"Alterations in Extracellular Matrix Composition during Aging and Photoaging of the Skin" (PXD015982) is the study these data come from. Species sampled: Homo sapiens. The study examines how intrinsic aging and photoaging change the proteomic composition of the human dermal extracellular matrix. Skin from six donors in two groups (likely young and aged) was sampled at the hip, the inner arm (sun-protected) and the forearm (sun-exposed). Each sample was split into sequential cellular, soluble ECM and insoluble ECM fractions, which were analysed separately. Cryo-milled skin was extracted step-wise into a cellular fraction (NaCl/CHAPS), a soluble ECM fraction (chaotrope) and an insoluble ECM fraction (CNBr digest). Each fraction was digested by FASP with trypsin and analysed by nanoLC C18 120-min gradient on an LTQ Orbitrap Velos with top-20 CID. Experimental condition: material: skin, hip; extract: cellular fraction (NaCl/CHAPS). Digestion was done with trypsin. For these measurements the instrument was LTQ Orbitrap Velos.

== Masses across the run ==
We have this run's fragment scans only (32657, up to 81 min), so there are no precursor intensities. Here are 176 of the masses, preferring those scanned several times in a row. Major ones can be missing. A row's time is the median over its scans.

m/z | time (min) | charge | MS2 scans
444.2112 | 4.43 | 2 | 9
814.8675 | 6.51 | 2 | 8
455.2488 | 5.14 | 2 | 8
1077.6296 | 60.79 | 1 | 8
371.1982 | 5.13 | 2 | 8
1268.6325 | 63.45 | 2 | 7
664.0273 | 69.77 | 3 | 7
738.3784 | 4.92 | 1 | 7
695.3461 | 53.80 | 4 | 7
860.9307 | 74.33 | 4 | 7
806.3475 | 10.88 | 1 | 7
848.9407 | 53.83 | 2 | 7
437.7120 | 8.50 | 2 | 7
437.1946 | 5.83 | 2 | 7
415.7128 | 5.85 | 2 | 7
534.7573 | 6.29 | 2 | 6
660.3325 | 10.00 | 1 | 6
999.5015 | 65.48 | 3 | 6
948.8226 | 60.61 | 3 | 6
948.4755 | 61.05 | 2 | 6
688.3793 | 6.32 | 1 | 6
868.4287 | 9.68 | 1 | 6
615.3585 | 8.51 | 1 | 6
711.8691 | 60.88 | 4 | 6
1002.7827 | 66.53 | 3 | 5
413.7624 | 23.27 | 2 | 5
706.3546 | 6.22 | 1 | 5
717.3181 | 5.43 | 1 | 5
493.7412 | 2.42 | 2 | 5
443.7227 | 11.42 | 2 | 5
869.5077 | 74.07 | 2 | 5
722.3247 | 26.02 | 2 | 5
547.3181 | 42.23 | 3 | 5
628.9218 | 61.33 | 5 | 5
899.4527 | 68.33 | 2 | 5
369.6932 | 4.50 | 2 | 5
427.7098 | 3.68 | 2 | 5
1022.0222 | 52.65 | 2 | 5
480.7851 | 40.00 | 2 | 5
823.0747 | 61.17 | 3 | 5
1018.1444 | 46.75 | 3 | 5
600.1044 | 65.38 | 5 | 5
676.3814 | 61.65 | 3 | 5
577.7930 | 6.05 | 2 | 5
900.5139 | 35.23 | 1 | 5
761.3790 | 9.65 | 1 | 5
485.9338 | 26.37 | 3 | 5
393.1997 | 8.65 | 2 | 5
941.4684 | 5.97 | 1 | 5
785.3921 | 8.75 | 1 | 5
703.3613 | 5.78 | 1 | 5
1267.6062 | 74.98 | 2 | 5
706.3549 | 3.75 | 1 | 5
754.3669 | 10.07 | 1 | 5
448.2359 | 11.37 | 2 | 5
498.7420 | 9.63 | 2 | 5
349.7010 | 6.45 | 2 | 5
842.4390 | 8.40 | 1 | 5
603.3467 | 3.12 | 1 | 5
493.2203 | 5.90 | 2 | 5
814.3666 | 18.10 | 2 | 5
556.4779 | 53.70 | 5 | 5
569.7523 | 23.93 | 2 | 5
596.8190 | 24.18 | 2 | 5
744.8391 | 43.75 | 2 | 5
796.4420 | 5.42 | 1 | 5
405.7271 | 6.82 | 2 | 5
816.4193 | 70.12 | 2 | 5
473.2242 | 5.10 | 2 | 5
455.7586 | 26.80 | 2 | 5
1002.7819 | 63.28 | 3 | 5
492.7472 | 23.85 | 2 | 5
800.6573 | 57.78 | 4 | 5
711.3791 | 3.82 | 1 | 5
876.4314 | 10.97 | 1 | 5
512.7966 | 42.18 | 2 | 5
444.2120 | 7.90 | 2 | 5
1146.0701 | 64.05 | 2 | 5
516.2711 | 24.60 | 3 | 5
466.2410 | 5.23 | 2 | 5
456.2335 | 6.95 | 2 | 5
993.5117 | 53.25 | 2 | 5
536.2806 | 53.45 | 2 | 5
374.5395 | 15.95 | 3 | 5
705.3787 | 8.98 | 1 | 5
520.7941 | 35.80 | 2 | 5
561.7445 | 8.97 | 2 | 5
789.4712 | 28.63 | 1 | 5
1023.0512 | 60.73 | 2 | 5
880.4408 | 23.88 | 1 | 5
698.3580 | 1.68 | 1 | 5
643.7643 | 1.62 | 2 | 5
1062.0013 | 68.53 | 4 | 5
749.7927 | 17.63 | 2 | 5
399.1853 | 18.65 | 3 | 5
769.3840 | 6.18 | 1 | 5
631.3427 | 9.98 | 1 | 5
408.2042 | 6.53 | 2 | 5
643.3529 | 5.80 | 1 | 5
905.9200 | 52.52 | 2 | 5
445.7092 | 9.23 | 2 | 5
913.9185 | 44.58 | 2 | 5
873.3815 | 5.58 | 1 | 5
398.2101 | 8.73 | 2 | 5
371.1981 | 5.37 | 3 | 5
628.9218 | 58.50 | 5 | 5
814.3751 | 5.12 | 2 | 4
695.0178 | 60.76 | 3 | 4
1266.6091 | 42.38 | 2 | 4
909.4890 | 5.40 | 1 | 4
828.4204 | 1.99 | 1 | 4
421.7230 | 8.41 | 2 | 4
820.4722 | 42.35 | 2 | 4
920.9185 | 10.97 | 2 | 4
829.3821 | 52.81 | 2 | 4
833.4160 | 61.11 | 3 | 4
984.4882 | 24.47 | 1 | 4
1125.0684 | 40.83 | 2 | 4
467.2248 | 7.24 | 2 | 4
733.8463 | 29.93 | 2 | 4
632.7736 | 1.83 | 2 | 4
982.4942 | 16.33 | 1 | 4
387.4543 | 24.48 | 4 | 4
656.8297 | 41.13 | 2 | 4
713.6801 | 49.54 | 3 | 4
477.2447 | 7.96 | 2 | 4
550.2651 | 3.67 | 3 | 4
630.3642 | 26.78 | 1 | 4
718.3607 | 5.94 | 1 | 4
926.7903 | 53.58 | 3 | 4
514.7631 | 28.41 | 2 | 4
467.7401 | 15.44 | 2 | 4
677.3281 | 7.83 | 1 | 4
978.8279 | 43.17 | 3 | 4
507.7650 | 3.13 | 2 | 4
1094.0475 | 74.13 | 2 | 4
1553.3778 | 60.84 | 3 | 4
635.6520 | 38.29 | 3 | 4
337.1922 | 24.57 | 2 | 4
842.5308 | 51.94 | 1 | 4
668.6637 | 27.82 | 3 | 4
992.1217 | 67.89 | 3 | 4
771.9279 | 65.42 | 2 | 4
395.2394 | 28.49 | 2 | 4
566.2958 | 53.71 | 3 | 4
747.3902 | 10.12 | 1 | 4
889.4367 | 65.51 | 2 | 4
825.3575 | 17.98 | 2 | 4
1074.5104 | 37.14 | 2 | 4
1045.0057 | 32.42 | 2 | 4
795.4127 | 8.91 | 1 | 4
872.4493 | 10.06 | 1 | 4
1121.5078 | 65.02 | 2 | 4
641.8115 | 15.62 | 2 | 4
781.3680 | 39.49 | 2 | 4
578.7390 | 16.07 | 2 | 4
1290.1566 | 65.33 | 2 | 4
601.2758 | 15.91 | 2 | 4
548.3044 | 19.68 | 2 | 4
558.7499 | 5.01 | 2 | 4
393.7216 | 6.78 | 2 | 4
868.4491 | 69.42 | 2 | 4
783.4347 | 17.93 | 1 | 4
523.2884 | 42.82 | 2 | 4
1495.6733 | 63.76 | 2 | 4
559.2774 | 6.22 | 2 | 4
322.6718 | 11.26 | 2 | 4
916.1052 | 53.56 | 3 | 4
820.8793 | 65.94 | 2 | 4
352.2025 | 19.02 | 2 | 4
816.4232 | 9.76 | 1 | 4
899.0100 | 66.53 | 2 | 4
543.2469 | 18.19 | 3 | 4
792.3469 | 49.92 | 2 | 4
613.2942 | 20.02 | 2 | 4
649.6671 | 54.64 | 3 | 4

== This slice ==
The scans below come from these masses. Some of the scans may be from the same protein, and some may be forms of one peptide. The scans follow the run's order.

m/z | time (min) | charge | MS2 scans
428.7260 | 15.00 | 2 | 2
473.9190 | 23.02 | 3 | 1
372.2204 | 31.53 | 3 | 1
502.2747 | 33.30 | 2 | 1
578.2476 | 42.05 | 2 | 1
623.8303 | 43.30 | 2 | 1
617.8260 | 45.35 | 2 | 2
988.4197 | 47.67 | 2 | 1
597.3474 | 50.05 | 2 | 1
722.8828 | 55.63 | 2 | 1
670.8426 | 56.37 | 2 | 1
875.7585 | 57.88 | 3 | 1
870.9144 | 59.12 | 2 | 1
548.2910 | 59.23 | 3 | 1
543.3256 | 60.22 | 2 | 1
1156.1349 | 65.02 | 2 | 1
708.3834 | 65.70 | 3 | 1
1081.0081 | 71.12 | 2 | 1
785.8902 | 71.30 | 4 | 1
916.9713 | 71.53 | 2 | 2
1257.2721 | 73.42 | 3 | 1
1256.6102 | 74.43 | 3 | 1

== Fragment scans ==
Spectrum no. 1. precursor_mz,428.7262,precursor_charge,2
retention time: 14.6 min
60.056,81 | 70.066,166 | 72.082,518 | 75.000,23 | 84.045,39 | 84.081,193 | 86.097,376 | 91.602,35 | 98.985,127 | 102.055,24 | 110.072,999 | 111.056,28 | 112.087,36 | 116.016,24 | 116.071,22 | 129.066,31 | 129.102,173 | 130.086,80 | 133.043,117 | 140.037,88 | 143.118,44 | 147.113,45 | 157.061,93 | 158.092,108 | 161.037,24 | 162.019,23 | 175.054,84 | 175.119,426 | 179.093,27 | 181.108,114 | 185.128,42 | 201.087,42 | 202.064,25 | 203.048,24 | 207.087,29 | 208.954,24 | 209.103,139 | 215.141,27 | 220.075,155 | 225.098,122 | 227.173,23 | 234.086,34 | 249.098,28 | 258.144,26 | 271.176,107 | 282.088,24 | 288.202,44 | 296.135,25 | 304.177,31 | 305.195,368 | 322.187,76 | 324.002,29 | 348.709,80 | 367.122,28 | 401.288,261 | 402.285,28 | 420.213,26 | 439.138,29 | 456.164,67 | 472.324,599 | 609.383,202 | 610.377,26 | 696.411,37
Ions assigned: [(86.097, "immonium L/I"), (110.072, "immonium H"), (112.087, "immonium R-NH3"), (133.043, "a1"), (158.092, "y1-NH3"), (175.119, "y1"), (181.108, "internal-HA-CO"), (185.128, "internal-AL"), (207.087, "internal-SH-H2O"), (209.103, "internal-HA"), (220.075, "a2"), (225.098, "internal-SH"), (227.173, "internal-LI"), (271.176, "y2-NH3"), (288.202, "y2"), (296.135, "internal-SHA"), (305.195, "y5²⁺"), (322.187, "internal-HAL"), (348.709, "y6²⁺"), (367.122, "b3-H2O"), (401.288, "y3"), (420.213, "precursor-NH3²⁺"), (456.164, "b4"), (472.324, "y4"), (609.383, "y5"), (696.411, "y6")]
Possible sequences:
  C(cam)SHALIR (99%)

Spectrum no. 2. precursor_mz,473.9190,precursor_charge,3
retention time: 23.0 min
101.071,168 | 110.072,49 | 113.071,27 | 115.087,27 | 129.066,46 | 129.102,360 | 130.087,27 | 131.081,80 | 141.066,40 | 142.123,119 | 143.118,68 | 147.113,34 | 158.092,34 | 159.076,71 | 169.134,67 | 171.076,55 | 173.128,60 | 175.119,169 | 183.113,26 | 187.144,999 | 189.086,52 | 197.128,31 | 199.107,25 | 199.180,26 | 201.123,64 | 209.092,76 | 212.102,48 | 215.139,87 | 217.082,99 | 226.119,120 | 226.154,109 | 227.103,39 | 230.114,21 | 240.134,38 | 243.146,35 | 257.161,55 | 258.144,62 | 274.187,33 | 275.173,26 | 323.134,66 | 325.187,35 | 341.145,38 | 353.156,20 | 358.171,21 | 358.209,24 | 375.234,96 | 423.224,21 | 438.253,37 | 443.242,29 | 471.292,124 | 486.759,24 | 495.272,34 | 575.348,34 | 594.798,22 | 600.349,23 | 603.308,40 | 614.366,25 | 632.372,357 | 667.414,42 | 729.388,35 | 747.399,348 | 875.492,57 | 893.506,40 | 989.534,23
Ions assigned: [(131.081, "internal-GT-CO"), (141.066, "internal-GT-H2O"), (158.092, "y1-NH3"), (159.076, "internal-GT"), (173.128, "internal-TV-CO"), (175.119, "y1"), (183.113, "internal-TV-H2O"), (187.144, "a2"), (189.086, "internal-TD-CO"), (197.128, "b2-H2O"), (201.123, "internal-TV"), (215.139, "b2"), (217.082, "internal-TD"), (240.134, "internal-GTV-H2O"), (243.146, "internal-NK"), (257.161, "y2-NH3"), (258.144, "internal-GTV"), (274.187, "y2"), (358.171, "internal-DNK"), (358.209, "y3-NH3"), (375.234, "y3"), (438.253, "y8²⁺"), (486.759, "y9-NH3²⁺"), (495.272, "y9²⁺"), (575.348, "y5"), (594.798, "y11-NH3²⁺"), (603.308, "y11²⁺"), (614.366, "y6-H2O"), (632.372, "y6"), (729.388, "y7-H2O"), (747.399, "y7"), (875.492, "y8"), (989.534, "y9")]
Possible sequences:
  TITDNKDGTVTVR (99%)

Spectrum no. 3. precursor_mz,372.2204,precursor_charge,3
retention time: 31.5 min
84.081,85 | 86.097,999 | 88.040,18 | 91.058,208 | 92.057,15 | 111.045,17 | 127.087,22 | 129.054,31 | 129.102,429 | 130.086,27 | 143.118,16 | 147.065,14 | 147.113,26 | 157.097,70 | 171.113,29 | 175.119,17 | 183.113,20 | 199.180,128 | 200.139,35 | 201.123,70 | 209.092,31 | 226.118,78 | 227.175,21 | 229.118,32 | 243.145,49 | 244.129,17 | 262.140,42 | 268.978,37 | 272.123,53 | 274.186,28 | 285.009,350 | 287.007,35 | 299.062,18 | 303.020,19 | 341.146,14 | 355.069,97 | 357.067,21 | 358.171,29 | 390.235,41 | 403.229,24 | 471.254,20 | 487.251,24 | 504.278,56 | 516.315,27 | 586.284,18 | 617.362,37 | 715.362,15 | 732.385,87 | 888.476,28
Ions assigned: [(84.081, "immonium K-NH3"), (86.097, "immonium L/I"), (88.040, "immonium D"), (129.102, "y1-H2O"), (130.086, "y1-NH3"), (143.118, "internal-IG-CO"), (147.113, "y1"), (157.097, "internal-GV"), (171.113, "internal-IG"), (199.180, "a2"), (201.123, "internal-DI-CO"), (227.175, "b2"), (229.118, "internal-DI"), (243.145, "internal-NK"), (244.129, "y2-H2O"), (262.140, "y2"), (272.123, "internal-GVD"), (358.171, "internal-NKD"), (390.235, "y3"), (471.254, "internal-DINK"), (487.251, "y4-NH3"), (504.278, "y4"), (617.362, "y5"), (715.362, "y6-NH3"), (732.385, "y6"), (888.476, "y8")]
Possible sequences:
  IIGVDINKDK (99%)

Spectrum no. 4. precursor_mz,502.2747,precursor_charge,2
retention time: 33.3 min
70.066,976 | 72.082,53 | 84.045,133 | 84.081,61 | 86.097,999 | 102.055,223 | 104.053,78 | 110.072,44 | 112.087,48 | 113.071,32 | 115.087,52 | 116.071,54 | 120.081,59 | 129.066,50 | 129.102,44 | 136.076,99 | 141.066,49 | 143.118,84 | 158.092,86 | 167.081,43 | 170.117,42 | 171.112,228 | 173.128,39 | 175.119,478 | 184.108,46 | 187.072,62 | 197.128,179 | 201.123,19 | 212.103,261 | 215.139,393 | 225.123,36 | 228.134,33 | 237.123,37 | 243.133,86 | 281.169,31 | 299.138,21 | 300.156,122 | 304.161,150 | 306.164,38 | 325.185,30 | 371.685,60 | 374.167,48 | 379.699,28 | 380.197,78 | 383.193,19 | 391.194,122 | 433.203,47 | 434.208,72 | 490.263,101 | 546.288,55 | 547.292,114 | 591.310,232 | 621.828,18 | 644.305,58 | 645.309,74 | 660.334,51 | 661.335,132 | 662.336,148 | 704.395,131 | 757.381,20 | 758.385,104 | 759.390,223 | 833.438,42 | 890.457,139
Ions assigned: [(72.082, "immonium V"), (84.045, "immonium E-H2O"), (86.097, "immonium L/I"), (102.055, "immonium E"), (112.087, "immonium R-NH3"), (143.118, "a2"), (158.092, "y1-NH3"), (171.112, "b2"), (175.119, "y1"), (237.123, "y4-NH3²⁺"), (300.156, "b3"), (374.167, "y3-NH3"), (391.194, "y3"), (490.263, "y4"), (591.310, "y5"), (704.395, "y6"), (833.438, "y7"), (890.457, "y8")]
Possible sequences:
  LGELTVTDR (99%)

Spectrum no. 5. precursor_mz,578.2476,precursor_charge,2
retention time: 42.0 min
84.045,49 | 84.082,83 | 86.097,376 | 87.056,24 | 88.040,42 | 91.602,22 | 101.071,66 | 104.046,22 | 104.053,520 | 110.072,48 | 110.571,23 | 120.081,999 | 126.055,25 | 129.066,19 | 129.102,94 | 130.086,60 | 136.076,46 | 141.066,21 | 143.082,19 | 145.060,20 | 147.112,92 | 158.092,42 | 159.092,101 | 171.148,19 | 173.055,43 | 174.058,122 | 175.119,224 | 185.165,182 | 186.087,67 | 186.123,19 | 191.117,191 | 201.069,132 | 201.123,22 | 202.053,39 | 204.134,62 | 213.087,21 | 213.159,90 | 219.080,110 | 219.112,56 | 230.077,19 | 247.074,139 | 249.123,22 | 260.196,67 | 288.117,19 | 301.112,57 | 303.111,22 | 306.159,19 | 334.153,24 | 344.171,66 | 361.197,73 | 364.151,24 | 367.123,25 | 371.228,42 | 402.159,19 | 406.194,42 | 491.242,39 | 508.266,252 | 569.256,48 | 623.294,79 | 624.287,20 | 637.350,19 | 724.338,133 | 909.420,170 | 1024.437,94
Ions assigned: [(84.045, "immonium Q-NH3"), (88.040, "immonium D"), (101.071, "immonium Q"), (104.053, "immonium M"), (120.081, "immonium F"), (145.060, "internal-DG-CO"), (158.092, "y1-NH3"), (159.092, "immonium W"), (173.055, "internal-DG"), (175.119, "y1"), (186.087, "internal-GQ"), (219.080, "a2"), (247.074, "b2"), (301.112, "internal-DGQ"), (306.159, "internal-FW-CO"), (334.153, "internal-FW"), (344.171, "y2-NH3"), (361.197, "y2"), (364.151, "internal-TDF"), (402.159, "internal-DGQT"), (491.242, "y3-NH3"), (508.266, "y3"), (623.294, "y4"), (724.338, "y5"), (909.420, "y7")]
Possible sequences:
  MDGQTDFWR (99%)

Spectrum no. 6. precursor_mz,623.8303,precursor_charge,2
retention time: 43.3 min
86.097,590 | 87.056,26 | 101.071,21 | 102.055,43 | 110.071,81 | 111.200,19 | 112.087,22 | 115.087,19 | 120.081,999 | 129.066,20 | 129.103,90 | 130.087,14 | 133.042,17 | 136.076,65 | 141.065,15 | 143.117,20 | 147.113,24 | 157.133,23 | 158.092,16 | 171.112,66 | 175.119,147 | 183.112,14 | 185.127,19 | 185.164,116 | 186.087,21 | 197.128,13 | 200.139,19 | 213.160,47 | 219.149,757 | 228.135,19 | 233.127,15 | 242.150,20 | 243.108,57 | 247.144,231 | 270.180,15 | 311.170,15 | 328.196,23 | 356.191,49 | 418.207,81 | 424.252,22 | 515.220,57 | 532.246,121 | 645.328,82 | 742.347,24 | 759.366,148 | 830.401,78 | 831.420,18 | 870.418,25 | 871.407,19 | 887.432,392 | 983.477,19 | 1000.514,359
Ions assigned: [(86.097, "immonium L/I"), (87.056, "immonium N"), (101.071, "internal-GA-CO"), (102.055, "immonium E"), (112.087, "immonium R-NH3"), (120.081, "immonium F"), (129.066, "internal-GA"), (143.117, "internal-LG-CO"), (158.092, "y1-NH3"), (171.112, "internal-LG"), (175.119, "y1"), (185.164, "internal-VL-CO"), (186.087, "internal-AN"), (200.139, "internal-NL-CO"), (213.160, "internal-VL"), (219.149, "a2"), (228.135, "internal-NL"), (242.150, "internal-LGA"), (243.108, "internal-GAN"), (247.144, "b2"), (270.180, "internal-VLG"), (356.191, "internal-LGAN"), (418.207, "y4"), (515.220, "y5-NH3"), (532.246, "y5"), (645.328, "y6"), (742.347, "y7-NH3"), (759.366, "y7"), (887.432, "y9"), (1000.514, "y10")]
Possible sequences:
  FVLGANLNGGER (99%)

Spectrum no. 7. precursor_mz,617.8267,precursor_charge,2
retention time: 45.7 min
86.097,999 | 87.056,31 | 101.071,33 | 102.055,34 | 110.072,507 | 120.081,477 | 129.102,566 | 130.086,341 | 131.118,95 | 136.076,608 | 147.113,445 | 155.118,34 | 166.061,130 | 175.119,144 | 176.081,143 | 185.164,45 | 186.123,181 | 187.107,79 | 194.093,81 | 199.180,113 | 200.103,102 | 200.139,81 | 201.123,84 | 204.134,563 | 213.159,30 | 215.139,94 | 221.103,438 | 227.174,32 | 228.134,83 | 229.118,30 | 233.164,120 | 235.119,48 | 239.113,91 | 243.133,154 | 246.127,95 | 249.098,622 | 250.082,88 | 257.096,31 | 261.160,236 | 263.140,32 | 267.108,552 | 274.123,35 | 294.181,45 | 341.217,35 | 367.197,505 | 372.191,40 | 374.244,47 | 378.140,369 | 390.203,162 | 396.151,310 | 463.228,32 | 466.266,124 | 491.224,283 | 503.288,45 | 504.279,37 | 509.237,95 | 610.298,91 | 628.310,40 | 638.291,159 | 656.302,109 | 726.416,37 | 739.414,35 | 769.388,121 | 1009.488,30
Ions assigned: [(86.097, "immonium L/I"), (102.055, "a1"), (110.072, "immonium H"), (120.081, "immonium F"), (129.102, "y1-H2O"), (130.086, "y1-NH3"), (136.076, "immonium Y"), (147.113, "y1"), (185.164, "internal-LV-CO"), (186.123, "y2-H2O"), (187.107, "y2-NH3"), (204.134, "y2"), (213.159, "internal-LV"), (215.139, "internal-EL-CO"), (233.164, "internal-LF-CO"), (239.113, "a2"), (243.133, "internal-EL"), (249.098, "b2-H2O"), (261.160, "internal-LF"), (263.140, "internal-VY"), (267.108, "b2"), (367.197, "y3"), (372.191, "internal-ELF-H2O"), (374.244, "internal-LFL"), (378.140, "b3-H2O"), (390.203, "internal-ELF"), (396.151, "b3"), (466.266, "y4"), (491.224, "b4-H2O"), (503.288, "internal-ELFL"), (509.237, "b4"), (628.310, "a5"), (638.291, "b5-H2O"), (656.302, "b5"), (726.416, "y6"), (769.388, "b6")]
Possible sequences:
  EHELFLVYGK (99%)

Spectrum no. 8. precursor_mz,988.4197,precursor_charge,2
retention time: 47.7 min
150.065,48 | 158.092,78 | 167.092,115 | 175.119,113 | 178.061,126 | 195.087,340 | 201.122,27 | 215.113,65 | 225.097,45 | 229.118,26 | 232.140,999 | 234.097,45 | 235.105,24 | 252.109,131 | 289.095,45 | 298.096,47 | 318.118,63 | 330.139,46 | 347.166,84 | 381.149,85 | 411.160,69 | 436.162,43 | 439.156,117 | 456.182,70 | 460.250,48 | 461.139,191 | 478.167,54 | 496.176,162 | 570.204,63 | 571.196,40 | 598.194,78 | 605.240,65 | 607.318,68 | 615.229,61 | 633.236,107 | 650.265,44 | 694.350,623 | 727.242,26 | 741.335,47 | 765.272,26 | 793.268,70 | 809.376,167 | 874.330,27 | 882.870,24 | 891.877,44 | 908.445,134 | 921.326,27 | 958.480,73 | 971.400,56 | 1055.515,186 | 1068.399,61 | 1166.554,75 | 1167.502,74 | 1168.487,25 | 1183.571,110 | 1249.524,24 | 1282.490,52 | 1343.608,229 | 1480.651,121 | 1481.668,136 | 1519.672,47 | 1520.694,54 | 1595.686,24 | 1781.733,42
Ions assigned: [(158.092, "y1-NH3"), (167.092, "a2"), (175.119, "y1"), (195.087, "b2"), (201.122, "internal-LD-CO"), (215.113, "y2-NH3"), (229.118, "internal-LD"), (232.140, "y2"), (234.097, "b3-H2O"), (235.105, "internal-SF"), (252.109, "b3"), (289.095, "internal-C(cam)Q"), (298.096, "internal-HC(cam)"), (330.139, "y3-NH3"), (347.166, "y3"), (381.149, "b4"), (436.162, "internal-C(cam)QF"), (439.156, "internal-HGED"), (460.250, "y4"), (478.167, "b5-H2O"), (496.176, "b5"), (605.240, "a6"), (607.318, "y5"), (615.229, "b6-H2O"), (633.236, "b6"), (694.350, "y6"), (765.272, "a7"), (793.268, "b7"), (809.376, "y7"), (882.870, "y15-NH3²⁺"), (908.445, "y8"), (921.326, "b8"), (1055.515, "y9"), (1068.399, "b9"), (1166.554, "y10-NH3"), (1183.571, "y10"), (1282.490, "b11"), (1343.608, "y11"), (1480.651, "y12"), (1595.686, "y13"), (1781.733, "y15")]
Possible sequences:
  GHGEDHC(cam)QFVDSFLDGR (99%)

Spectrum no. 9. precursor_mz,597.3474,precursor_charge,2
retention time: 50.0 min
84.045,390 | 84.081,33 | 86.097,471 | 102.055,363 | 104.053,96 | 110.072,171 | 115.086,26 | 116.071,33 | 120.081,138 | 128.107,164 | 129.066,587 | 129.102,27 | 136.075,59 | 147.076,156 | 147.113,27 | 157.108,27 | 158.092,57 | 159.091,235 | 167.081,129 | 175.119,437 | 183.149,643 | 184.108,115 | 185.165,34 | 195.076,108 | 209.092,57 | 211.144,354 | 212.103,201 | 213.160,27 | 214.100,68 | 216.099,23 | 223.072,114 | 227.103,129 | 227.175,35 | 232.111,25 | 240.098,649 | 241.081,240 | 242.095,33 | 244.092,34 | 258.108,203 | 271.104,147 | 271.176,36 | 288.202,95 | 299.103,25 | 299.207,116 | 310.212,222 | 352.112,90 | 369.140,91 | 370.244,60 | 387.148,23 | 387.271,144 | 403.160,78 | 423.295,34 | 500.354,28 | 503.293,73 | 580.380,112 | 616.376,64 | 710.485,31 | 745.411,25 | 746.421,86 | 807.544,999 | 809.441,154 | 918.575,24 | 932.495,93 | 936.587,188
Ions assigned: [(84.045, "immonium E-H2O"), (86.097, "immonium L/I"), (102.055, "a1"), (157.108, "y1-H2O"), (158.092, "y1-NH3"), (175.119, "y1"), (183.149, "internal-PI-CO"), (185.165, "internal-IV-CO"), (209.092, "internal-EP-H2O"), (211.144, "internal-PI"), (213.160, "internal-IV"), (227.103, "internal-EP"), (240.098, "b2-H2O"), (241.081, "b2-NH3"), (258.108, "b2"), (271.176, "y2-NH3"), (288.202, "y2"), (299.207, "y5²⁺"), (310.212, "internal-PIV"), (369.140, "b3-H2O"), (370.244, "y3-NH3"), (387.148, "b3"), (387.271, "y3"), (423.295, "internal-IPIV"), (500.354, "y4"), (580.380, "y5-NH3"), (710.485, "y6"), (807.544, "y7"), (918.575, "y8-H2O"), (936.587, "y8")]
Possible sequences:
  EQEPIPIVLR (99%)

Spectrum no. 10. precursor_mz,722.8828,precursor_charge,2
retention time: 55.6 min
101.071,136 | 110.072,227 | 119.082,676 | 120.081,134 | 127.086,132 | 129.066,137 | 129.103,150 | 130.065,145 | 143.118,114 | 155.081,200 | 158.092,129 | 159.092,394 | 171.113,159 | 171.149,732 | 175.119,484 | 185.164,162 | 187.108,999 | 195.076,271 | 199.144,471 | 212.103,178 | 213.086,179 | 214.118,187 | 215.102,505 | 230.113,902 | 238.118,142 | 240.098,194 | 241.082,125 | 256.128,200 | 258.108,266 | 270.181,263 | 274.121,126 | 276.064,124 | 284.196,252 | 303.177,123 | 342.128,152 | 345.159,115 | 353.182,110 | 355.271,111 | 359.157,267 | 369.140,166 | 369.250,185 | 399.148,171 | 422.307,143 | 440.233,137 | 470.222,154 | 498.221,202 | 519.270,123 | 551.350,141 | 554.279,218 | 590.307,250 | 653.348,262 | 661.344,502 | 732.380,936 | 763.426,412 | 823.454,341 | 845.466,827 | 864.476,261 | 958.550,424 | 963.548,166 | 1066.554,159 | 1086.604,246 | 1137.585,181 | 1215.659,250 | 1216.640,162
Ions assigned: [(101.071, "immonium Q"), (158.092, "y1-NH3"), (175.119, "y1"), (212.103, "b2-H2O"), (213.086, "b2-NH3"), (214.118, "internal-AAA"), (230.113, "b2"), (274.121, "internal-AAM"), (342.128, "b3-NH3"), (345.159, "internal-AAAM"), (359.157, "b3"), (369.250, "internal-LLAA"), (519.270, "y5"), (590.307, "y6"), (661.344, "y7"), (732.380, "y8"), (845.466, "y9"), (958.550, "y10"), (1086.604, "y11"), (1215.659, "y12")]
Possible sequences:
  TQEQLLAAAMAAAR (99%)

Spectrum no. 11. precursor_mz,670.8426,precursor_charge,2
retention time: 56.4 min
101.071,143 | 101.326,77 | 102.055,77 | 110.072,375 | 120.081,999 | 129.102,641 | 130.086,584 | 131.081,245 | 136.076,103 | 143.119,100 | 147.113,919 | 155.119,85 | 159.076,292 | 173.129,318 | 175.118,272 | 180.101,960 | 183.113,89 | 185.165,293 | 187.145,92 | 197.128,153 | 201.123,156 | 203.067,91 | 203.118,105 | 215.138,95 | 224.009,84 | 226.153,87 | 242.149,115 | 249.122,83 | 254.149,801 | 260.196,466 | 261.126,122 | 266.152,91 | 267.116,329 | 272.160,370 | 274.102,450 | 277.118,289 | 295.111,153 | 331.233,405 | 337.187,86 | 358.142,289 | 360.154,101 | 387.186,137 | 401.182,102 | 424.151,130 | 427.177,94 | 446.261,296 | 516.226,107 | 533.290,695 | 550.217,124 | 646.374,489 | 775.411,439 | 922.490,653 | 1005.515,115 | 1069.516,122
Ions assigned: [(102.055, "immonium E"), (120.081, "immonium F"), (129.102, "y1-H2O"), (130.086, "y1-NH3"), (131.081, "a2"), (147.113, "y1"), (159.076, "b2"), (173.129, "internal-SL-CO"), (183.113, "internal-SL-H2O"), (201.123, "internal-SL"), (203.067, "internal-SD"), (249.122, "internal-FE-CO"), (254.149, "b3-H2O"), (260.196, "y2"), (261.126, "internal-LM(ox)"), (267.116, "internal-M(ox)F-CO"), (272.160, "b3"), (274.102, "internal-SDA"), (277.118, "internal-FE"), (295.111, "internal-M(ox)F"), (331.233, "y3"), (387.186, "internal-ISDA"), (401.182, "b4-H2O"), (424.151, "internal-M(ox)FE"), (446.261, "y4"), (533.290, "y5"), (646.374, "y6"), (775.411, "y7"), (922.490, "y8"), (1005.515, "y9-CH4SO"), (1069.516, "y9")]
Possible sequences:
  ASLM(ox)FEISDALK (99%)

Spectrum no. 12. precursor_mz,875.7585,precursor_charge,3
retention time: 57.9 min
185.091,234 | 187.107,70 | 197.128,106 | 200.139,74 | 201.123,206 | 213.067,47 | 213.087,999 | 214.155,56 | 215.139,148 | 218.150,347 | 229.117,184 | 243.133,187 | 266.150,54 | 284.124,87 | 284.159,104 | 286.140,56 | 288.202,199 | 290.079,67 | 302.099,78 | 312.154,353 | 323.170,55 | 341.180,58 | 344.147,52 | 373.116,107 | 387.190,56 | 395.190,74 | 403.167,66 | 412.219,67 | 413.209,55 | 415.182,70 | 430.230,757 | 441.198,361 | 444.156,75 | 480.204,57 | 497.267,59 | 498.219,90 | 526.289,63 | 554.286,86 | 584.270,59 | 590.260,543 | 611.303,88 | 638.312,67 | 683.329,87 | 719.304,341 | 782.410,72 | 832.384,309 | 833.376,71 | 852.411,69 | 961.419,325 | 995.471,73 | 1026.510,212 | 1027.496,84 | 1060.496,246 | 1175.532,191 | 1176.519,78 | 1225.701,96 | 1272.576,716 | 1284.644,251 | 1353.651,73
Ions assigned: [(185.091, "internal-PS"), (187.107, "internal-SV"), (197.128, "internal-VP"), (200.139, "y2-H2O"), (201.123, "y2-NH3"), (213.087, "internal-PD"), (215.139, "a2"), (218.150, "y2"), (229.117, "internal-DL"), (243.133, "b2"), (266.150, "internal-PSV-H2O"), (284.124, "internal-PDA"), (284.159, "internal-PSV"), (286.140, "internal-GDL"), (290.079, "internal-EC(cam)"), (302.099, "internal-EGD"), (312.154, "internal-VPD"), (341.180, "internal-GPSV"), (344.147, "internal-DVE"), (373.116, "internal-C(cam)PD"), (387.190, "a4"), (403.167, "internal-LEC(cam)"), (412.219, "y4-H2O"), (415.182, "b4"), (430.230, "y4"), (441.198, "internal-EVPD"), (444.156, "internal-C(cam)PDA"), (590.260, "y5"), (611.303, "b6-H2O"), (719.304, "y6"), (832.384, "y7"), (852.411, "b9-H2O"), (961.419, "y8"), (1026.510, "b11"), (1060.496, "y9"), (1175.532, "y10"), (1272.576, "y11")]
Possible sequences:
  LEGDLTGPSVGVEVPDVELEC(cam)PDAK (99%)

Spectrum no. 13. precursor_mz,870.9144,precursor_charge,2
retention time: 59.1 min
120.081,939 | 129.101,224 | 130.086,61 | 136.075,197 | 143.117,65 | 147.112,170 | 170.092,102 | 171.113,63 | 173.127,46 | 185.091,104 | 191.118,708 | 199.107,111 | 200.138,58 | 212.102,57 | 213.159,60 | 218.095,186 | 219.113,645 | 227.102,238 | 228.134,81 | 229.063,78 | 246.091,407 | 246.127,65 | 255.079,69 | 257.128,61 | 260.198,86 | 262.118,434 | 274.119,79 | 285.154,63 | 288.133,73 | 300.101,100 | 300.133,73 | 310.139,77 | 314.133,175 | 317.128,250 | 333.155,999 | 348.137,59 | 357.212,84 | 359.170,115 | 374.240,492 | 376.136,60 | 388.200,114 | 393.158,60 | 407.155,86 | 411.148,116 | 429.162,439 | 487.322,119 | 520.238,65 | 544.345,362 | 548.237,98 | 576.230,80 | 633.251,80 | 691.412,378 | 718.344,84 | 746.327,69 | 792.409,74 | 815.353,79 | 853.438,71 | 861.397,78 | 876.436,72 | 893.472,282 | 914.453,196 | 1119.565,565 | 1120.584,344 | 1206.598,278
Ions assigned: [(120.081, "immonium F"), (129.101, "y1-H2O"), (130.086, "y1-NH3"), (143.117, "internal-GI-CO"), (147.112, "y1"), (171.113, "internal-GI"), (185.091, "internal-SP"), (191.118, "a2"), (199.107, "internal-PE-CO"), (200.138, "internal-IN-CO"), (218.095, "internal-NM-CO"), (219.113, "b2"), (227.102, "internal-PE"), (228.134, "internal-IN"), (246.091, "internal-NM"), (260.198, "y2"), (262.118, "internal-FN"), (285.154, "internal-GIN"), (314.133, "internal-SPE"), (317.128, "internal-NMA"), (333.155, "b3"), (357.212, "y3-NH3"), (374.240, "y3"), (393.158, "internal-FNM"), (407.155, "internal-SDFG"), (429.162, "internal-PESD"), (487.322, "y4"), (544.345, "y5"), (576.230, "internal-PESDF"), (633.251, "internal-PESDFG"), (691.412, "y6"), (893.472, "y8"), (1119.565, "y10"), (1206.598, "y11")]
Possible sequences:
  AFNMASPESDFGINLK (99%)

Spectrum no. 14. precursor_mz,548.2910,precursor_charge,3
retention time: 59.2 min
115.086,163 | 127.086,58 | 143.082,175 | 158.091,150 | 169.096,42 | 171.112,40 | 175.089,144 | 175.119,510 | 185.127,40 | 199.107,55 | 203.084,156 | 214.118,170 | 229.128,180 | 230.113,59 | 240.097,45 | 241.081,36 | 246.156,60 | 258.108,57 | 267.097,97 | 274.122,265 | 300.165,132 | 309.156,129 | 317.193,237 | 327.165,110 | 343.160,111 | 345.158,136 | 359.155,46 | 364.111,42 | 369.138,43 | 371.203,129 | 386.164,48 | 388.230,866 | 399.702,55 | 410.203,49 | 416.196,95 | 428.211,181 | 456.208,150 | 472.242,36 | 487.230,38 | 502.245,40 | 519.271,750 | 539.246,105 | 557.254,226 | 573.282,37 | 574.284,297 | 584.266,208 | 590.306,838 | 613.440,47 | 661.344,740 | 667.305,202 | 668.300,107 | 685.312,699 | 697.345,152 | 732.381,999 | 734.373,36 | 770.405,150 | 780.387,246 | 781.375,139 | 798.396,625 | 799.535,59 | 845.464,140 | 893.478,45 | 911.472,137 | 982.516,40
Compared with scan 10, this peptide measures about 198.10 Da heavier. Shared peaks include scan 10's y1, y5, y6, y7, y8 and y9. Shifted by that mass: scan 10's b2 to 428.211 (b4 here), b3 to 557.254 (b5 here).
Ions assigned: [(115.086, "internal-AA-CO"), (143.082, "internal-AA"), (158.091, "y1-NH3"), (171.112, "a2"), (175.089, "internal-AM-CO"), (175.119, "y1"), (185.127, "internal-LA"), (199.107, "b2"), (203.084, "internal-AM"), (214.118, "internal-AAA"), (229.128, "y2-NH3"), (230.113, "internal-TQ"), (240.097, "internal-QE-H2O"), (246.156, "y2"), (258.108, "internal-QE"), (274.122, "internal-AAM"), (300.165, "y3-NH3"), (309.156, "internal-PTQ-H2O"), (317.193, "y3"), (327.165, "internal-PTQ"), (345.158, "internal-AAAM"), (359.155, "internal-TQE"), (371.203, "y4-NH3"), (386.164, "internal-QEQ"), (388.230, "y4"), (410.203, "b4-H2O"), (428.211, "b4"), (456.208, "internal-PTQE"), (502.245, "y5-NH3"), (519.271, "y5"), (539.246, "b5-H2O"), (557.254, "b5"), (573.282, "y6-NH3"), (584.266, "internal-PTQEQ"), (590.306, "y6"), (661.344, "y7"), (667.305, "b6-H2O"), (685.312, "b6"), (697.345, "internal-PTQEQL"), (732.381, "y8"), (770.405, "a7"), (780.387, "b7-H2O"), (781.375, "b7-NH3"), (798.396, "b7"), (845.464, "y9"), (893.478, "b8-H2O"), (911.472, "b8"), (982.516, "b9")]
Possible sequences:
  TPTQEQLLAAAMAAAR (95%)

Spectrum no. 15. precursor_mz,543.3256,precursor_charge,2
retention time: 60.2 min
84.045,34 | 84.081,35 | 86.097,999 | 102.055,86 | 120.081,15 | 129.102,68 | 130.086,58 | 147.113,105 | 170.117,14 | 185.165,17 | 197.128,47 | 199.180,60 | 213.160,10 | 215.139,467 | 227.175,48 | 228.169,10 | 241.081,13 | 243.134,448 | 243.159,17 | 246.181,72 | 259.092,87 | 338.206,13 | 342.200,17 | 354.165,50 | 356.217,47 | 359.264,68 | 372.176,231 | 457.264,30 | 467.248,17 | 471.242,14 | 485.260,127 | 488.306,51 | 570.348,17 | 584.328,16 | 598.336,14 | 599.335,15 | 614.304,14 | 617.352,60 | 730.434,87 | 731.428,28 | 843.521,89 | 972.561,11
Ions assigned: [(84.045, "immonium E-H2O"), (84.081, "immonium K-NH3"), (86.097, "immonium L/I"), (102.055, "immonium E"), (129.102, "y1-H2O"), (130.086, "y1-NH3"), (147.113, "y1"), (185.165, "internal-LV-CO"), (199.180, "internal-IL-CO"), (213.160, "internal-LV"), (215.139, "a2"), (227.175, "internal-IL"), (228.169, "y2-H2O"), (241.081, "internal-EE-H2O"), (243.134, "b2"), (246.181, "y2"), (259.092, "internal-EE"), (338.206, "b3-H2O"), (342.200, "internal-ELV"), (354.165, "internal-LEE-H2O"), (356.217, "b3"), (359.264, "y3"), (372.176, "internal-LEE"), (471.242, "internal-EELV"), (485.260, "internal-EILE"), (488.306, "y4"), (599.335, "y5-H2O"), (617.352, "y5"), (730.434, "y6"), (843.521, "y7"), (972.561, "y8")]
Possible sequences:
  LEILEELVK (99%)

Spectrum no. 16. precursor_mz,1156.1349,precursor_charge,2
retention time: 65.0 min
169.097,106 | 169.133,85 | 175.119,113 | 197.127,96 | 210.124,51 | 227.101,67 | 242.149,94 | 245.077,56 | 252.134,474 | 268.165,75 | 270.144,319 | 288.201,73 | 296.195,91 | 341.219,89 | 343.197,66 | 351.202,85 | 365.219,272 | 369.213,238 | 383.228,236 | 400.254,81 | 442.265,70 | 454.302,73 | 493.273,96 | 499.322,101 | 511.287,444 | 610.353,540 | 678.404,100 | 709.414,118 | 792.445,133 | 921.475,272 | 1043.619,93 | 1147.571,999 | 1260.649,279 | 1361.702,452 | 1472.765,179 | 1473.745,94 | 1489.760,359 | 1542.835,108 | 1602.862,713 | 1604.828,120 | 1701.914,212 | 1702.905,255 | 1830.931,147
Ions assigned: [(169.097, "internal-PA"), (169.133, "a2"), (175.119, "y1"), (197.127, "b2"), (227.101, "internal-PE"), (242.149, "internal-LQ"), (252.134, "internal-PAT-H2O"), (268.165, "b3"), (270.144, "internal-PAT"), (288.201, "y2"), (341.219, "a4"), (343.197, "internal-TLQ"), (351.202, "b4-H2O"), (369.213, "b4"), (383.228, "internal-PATL"), (442.265, "internal-TLQV"), (454.302, "internal-LQVL"), (511.287, "internal-PATLQ"), (610.353, "b6"), (709.414, "b7"), (792.445, "y6"), (921.475, "y7"), (1147.571, "y9"), (1260.649, "y10"), (1361.702, "y11"), (1489.760, "y12"), (1602.862, "y13"), (1701.914, "y14"), (1702.905, "y14 isotope")]
Possible sequences:
  VPATLQVLQTLPEENYQVLR (99%)

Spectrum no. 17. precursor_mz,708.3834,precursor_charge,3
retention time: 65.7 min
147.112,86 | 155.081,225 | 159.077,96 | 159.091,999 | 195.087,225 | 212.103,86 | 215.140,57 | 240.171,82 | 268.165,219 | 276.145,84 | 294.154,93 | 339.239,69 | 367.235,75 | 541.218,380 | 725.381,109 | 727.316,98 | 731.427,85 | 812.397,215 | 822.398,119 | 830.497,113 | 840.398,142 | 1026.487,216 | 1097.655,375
Ions assigned: [(147.112, "y1"), (155.081, "internal-PG"), (159.091, "immonium W"), (195.087, "b2"), (268.165, "internal-PGI"), (276.145, "b3-H2O"), (294.154, "b3"), (367.235, "internal-PGIV"), (541.218, "b5"), (727.316, "b7"), (731.427, "y6"), (822.398, "b8-H2O"), (830.497, "y7"), (840.398, "b8"), (1026.487, "b9"), (1097.655, "y10")]
Possible sequences:
  HGVSC(cam)VSLWPGIVQTELLK (99%)

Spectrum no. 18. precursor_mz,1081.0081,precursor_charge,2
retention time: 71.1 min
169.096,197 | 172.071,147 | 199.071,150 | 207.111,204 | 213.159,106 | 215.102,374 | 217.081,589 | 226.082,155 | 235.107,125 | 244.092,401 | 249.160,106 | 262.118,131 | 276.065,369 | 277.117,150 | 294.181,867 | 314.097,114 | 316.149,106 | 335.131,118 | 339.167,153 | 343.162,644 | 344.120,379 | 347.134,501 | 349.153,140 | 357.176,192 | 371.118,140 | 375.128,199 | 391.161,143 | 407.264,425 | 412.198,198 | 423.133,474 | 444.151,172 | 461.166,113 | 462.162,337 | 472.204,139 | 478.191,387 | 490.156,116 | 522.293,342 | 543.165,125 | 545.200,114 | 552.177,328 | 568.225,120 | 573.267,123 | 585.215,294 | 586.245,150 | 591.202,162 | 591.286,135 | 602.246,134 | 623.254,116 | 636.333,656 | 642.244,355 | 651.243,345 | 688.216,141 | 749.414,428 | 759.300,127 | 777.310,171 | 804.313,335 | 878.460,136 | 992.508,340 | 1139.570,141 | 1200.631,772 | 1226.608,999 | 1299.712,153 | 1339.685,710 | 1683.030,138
Ions assigned: [(215.102, "b2"), (294.181, "y2"), (316.149, "b3"), (335.131, "internal-NGY"), (339.167, "internal-NEL-H2O"), (343.162, "internal-LND"), (344.120, "internal-DGNG"), (349.153, "internal-SFN"), (357.176, "internal-NEL"), (391.161, "internal-FNE"), (407.264, "y3"), (472.204, "internal-ELND"), (478.191, "internal-SFNE"), (522.293, "y4"), (585.215, "b6-NH3"), (602.246, "b6"), (636.333, "y5"), (749.414, "y6"), (804.313, "b8-H2O"), (878.460, "y7"), (992.508, "y8"), (1139.570, "y9"), (1226.608, "y10"), (1339.685, "y11")]
Possible sequences:
  VDTDGNGYISFNELNDLFK (99%)

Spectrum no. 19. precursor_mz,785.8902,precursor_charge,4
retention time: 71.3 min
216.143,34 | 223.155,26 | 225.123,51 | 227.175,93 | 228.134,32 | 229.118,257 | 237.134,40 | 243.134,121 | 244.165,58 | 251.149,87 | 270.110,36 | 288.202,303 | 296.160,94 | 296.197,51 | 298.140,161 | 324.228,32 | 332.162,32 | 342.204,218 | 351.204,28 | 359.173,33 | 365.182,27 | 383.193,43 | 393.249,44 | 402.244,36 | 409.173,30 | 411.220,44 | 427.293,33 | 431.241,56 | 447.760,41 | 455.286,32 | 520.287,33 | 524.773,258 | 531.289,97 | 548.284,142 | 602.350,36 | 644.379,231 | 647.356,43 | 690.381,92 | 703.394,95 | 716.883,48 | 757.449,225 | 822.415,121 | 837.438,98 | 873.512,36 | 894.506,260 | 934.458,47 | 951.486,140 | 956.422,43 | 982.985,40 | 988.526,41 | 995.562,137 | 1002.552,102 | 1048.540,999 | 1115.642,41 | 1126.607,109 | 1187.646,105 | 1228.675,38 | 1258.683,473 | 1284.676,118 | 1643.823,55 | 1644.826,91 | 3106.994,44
Ions assigned: [(225.123, "b2-H2O"), (243.134, "b2"), (288.202, "y2"), (296.160, "b3-H2O"), (298.140, "internal-EPA"), (332.162, "internal-YAP"), (383.193, "b4-H2O"), (402.244, "y3"), (411.220, "internal-PAEL"), (447.760, "y7²⁺"), (531.289, "y4"), (548.284, "internal-PAELH"), (644.379, "y5"), (757.449, "y6"), (822.415, "y14²⁺"), (894.506, "y7"), (982.985, "y17²⁺"), (995.562, "y8"), (1126.607, "y9"), (1284.676, "y11"), (1643.823, "y14"), (1644.826, "y14 isotope")]
Possible sequences:
  EIASEPAELHVSYAPDFGTMTHLLENLR (90%)

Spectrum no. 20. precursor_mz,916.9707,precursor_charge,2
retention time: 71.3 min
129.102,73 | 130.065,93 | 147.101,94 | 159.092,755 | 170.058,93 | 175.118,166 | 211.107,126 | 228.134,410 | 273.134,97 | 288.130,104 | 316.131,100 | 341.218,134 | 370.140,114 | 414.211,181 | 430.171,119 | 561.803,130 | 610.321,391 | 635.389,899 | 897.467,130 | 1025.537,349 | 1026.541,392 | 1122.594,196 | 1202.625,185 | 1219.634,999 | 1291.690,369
Ions assigned: [(159.092, "immonium W"), (175.118, "y1"), (211.107, "b2-NH3"), (228.134, "b2"), (414.211, "b3"), (430.171, "internal-NWE"), (561.803, "y10²⁺"), (610.321, "y11²⁺"), (635.389, "y5"), (897.467, "y7"), (1025.537, "y9"), (1026.541, "y9 isotope"), (1122.594, "y10"), (1202.625, "y11-NH3"), (1219.634, "y11")]
Possible sequences:
  LNWEAPPGAFDSFLLR (99%)

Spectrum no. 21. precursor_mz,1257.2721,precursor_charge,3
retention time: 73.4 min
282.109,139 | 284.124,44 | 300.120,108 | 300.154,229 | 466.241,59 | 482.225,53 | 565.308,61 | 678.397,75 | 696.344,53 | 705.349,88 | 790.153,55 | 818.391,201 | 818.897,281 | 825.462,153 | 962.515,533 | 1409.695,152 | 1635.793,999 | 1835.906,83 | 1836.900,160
Ions assigned: [(282.109, "internal-PDS-H2O"), (284.124, "internal-PEG"), (300.120, "internal-PDS"), (300.154, "b3"), (466.241, "y3"), (565.308, "y4"), (678.397, "y5"), (696.344, "y11-H2O²⁺"), (705.349, "y11²⁺"), (818.391, "y13²⁺"), (818.897, "y13²⁺ isotope"), (825.462, "y6"), (962.515, "y7"), (1409.695, "y11"), (1635.793, "y13"), (1835.906, "y15"), (1836.900, "y15 isotope")]
Possible sequences:
  LGELTM(ox)TDATPDSLSLSWTVPEGQFDHFLVQYR (90%)

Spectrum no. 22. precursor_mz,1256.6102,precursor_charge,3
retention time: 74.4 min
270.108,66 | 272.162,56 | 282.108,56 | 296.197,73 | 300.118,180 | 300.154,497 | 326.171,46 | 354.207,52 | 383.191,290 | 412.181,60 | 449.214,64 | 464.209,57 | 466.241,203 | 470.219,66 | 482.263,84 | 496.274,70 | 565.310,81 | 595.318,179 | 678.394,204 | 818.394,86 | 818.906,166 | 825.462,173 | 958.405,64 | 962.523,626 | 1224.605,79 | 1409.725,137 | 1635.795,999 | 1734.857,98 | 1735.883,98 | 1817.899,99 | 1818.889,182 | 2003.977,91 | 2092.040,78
Ions assigned: [(272.162, "a3"), (282.108, "internal-PDS-H2O"), (300.118, "internal-PDS"), (300.154, "b3"), (326.171, "internal-VPE"), (383.191, "internal-VPEG"), (412.181, "internal-PEGQ"), (449.214, "y3-NH3"), (466.241, "y3"), (496.274, "b5-H2O"), (565.310, "y4"), (678.394, "y5"), (818.394, "y13²⁺"), (825.462, "y6"), (962.523, "y7"), (1224.605, "y9"), (1635.795, "y13"), (1734.857, "y14"), (1817.899, "y15-CH4SO"), (1818.889, "y32-H2O²⁺"), (2003.977, "y16-CH4SO")]
Possible sequences:
  LGELTVTDATPDSLSLSWM(ox)VPEGQFDHFLVQYR (90%)

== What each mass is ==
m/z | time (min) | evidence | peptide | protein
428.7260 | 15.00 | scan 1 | C(cam)SHALIR | DDAH2
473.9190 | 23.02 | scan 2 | TITDNKDGTVTVR | FLNA
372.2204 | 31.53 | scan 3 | IIGVDINKDK | ADH5
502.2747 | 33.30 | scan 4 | LGELTVTDR | TNXB
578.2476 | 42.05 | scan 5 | MDGQTDFWR | TNXB
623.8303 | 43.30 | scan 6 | FVLGANLNGGER | AEBP1
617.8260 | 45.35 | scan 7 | EHELFLVYGK | LRP1
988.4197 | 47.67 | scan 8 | GHGEDHC(cam)QFVDSFLDGR | ABI3BP
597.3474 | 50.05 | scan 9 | EQEPIPIVLR | ARHGAP1
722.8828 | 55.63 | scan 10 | TQEQLLAAAMAAAR | AEBP1
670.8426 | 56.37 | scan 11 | ASLM(ox)FEISDALK | ABI3BP
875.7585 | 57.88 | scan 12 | LEGDLTGPSVGVEVPDVELEC(cam)PDAK | AHNAK
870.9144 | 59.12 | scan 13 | AFNMASPESDFGINLK | AHNAK
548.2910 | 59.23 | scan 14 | TPTQEQLLAAAMAAAR | AEBP1
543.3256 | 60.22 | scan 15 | LEILEELVK | TNXB
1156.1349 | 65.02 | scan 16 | VPATLQVLQTLPEENYQVLR | ARHGAP1
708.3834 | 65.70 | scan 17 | HGVSC(cam)VSLWPGIVQTELLK | DHRS1
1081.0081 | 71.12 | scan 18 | VDTDGNGYISFNELNDLFK | LCP1
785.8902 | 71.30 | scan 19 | EIASEPAELHVSYAPDFGTMTHLLENLR | MATN4
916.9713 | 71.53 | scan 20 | LNWEAPPGAFDSFLLR | TNXB (or a close relative)
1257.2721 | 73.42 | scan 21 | LGELTM(ox)TDATPDSLSLSWTVPEGQFDHFLVQYR | TNXB
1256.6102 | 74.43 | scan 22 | LGELTVTDATPDSLSLSWM(ox)VPEGQFDHFLVQYR | TNXB

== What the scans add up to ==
- Scans 4, 5, 15, 20, 21 and 22: 6 peptides of Tenascin-X (TNXB, P22105). These scans cover residues 107-115, 1065-1073, 2631-2663, 2847-2879, 3673-3688 and 4076-4084 of its 4244 residues. 1 of the peptides could also come from a close relative.
- Scans 6, 10 and 14: 3 peptides of Adipocyte enhancer-binding protein 1 (AEBP1, Q8IUX7). These scans cover residues 756-767 and 778-793 of its 1158 residues.
- Scans 8 and 11: 2 peptides of Target of Nesh-SH3 (ABI3BP, Q7Z7G0). These scans cover residues 289-300 and 1000-1016 of its 1068 residues.
- Scans 9 and 16: 2 peptides of Rho GTPase-activating protein 1 (ARHGAP1, Q07960). These scans cover residues 255-264 and 350-369 of its 439 residues.
- Scans 12 and 13: 2 peptides of Neuroblast differentiation-associated protein AHNAK (AHNAK, Q09666). These scans cover residues 1880-1904 and 5547-5562 of its 5890 residues.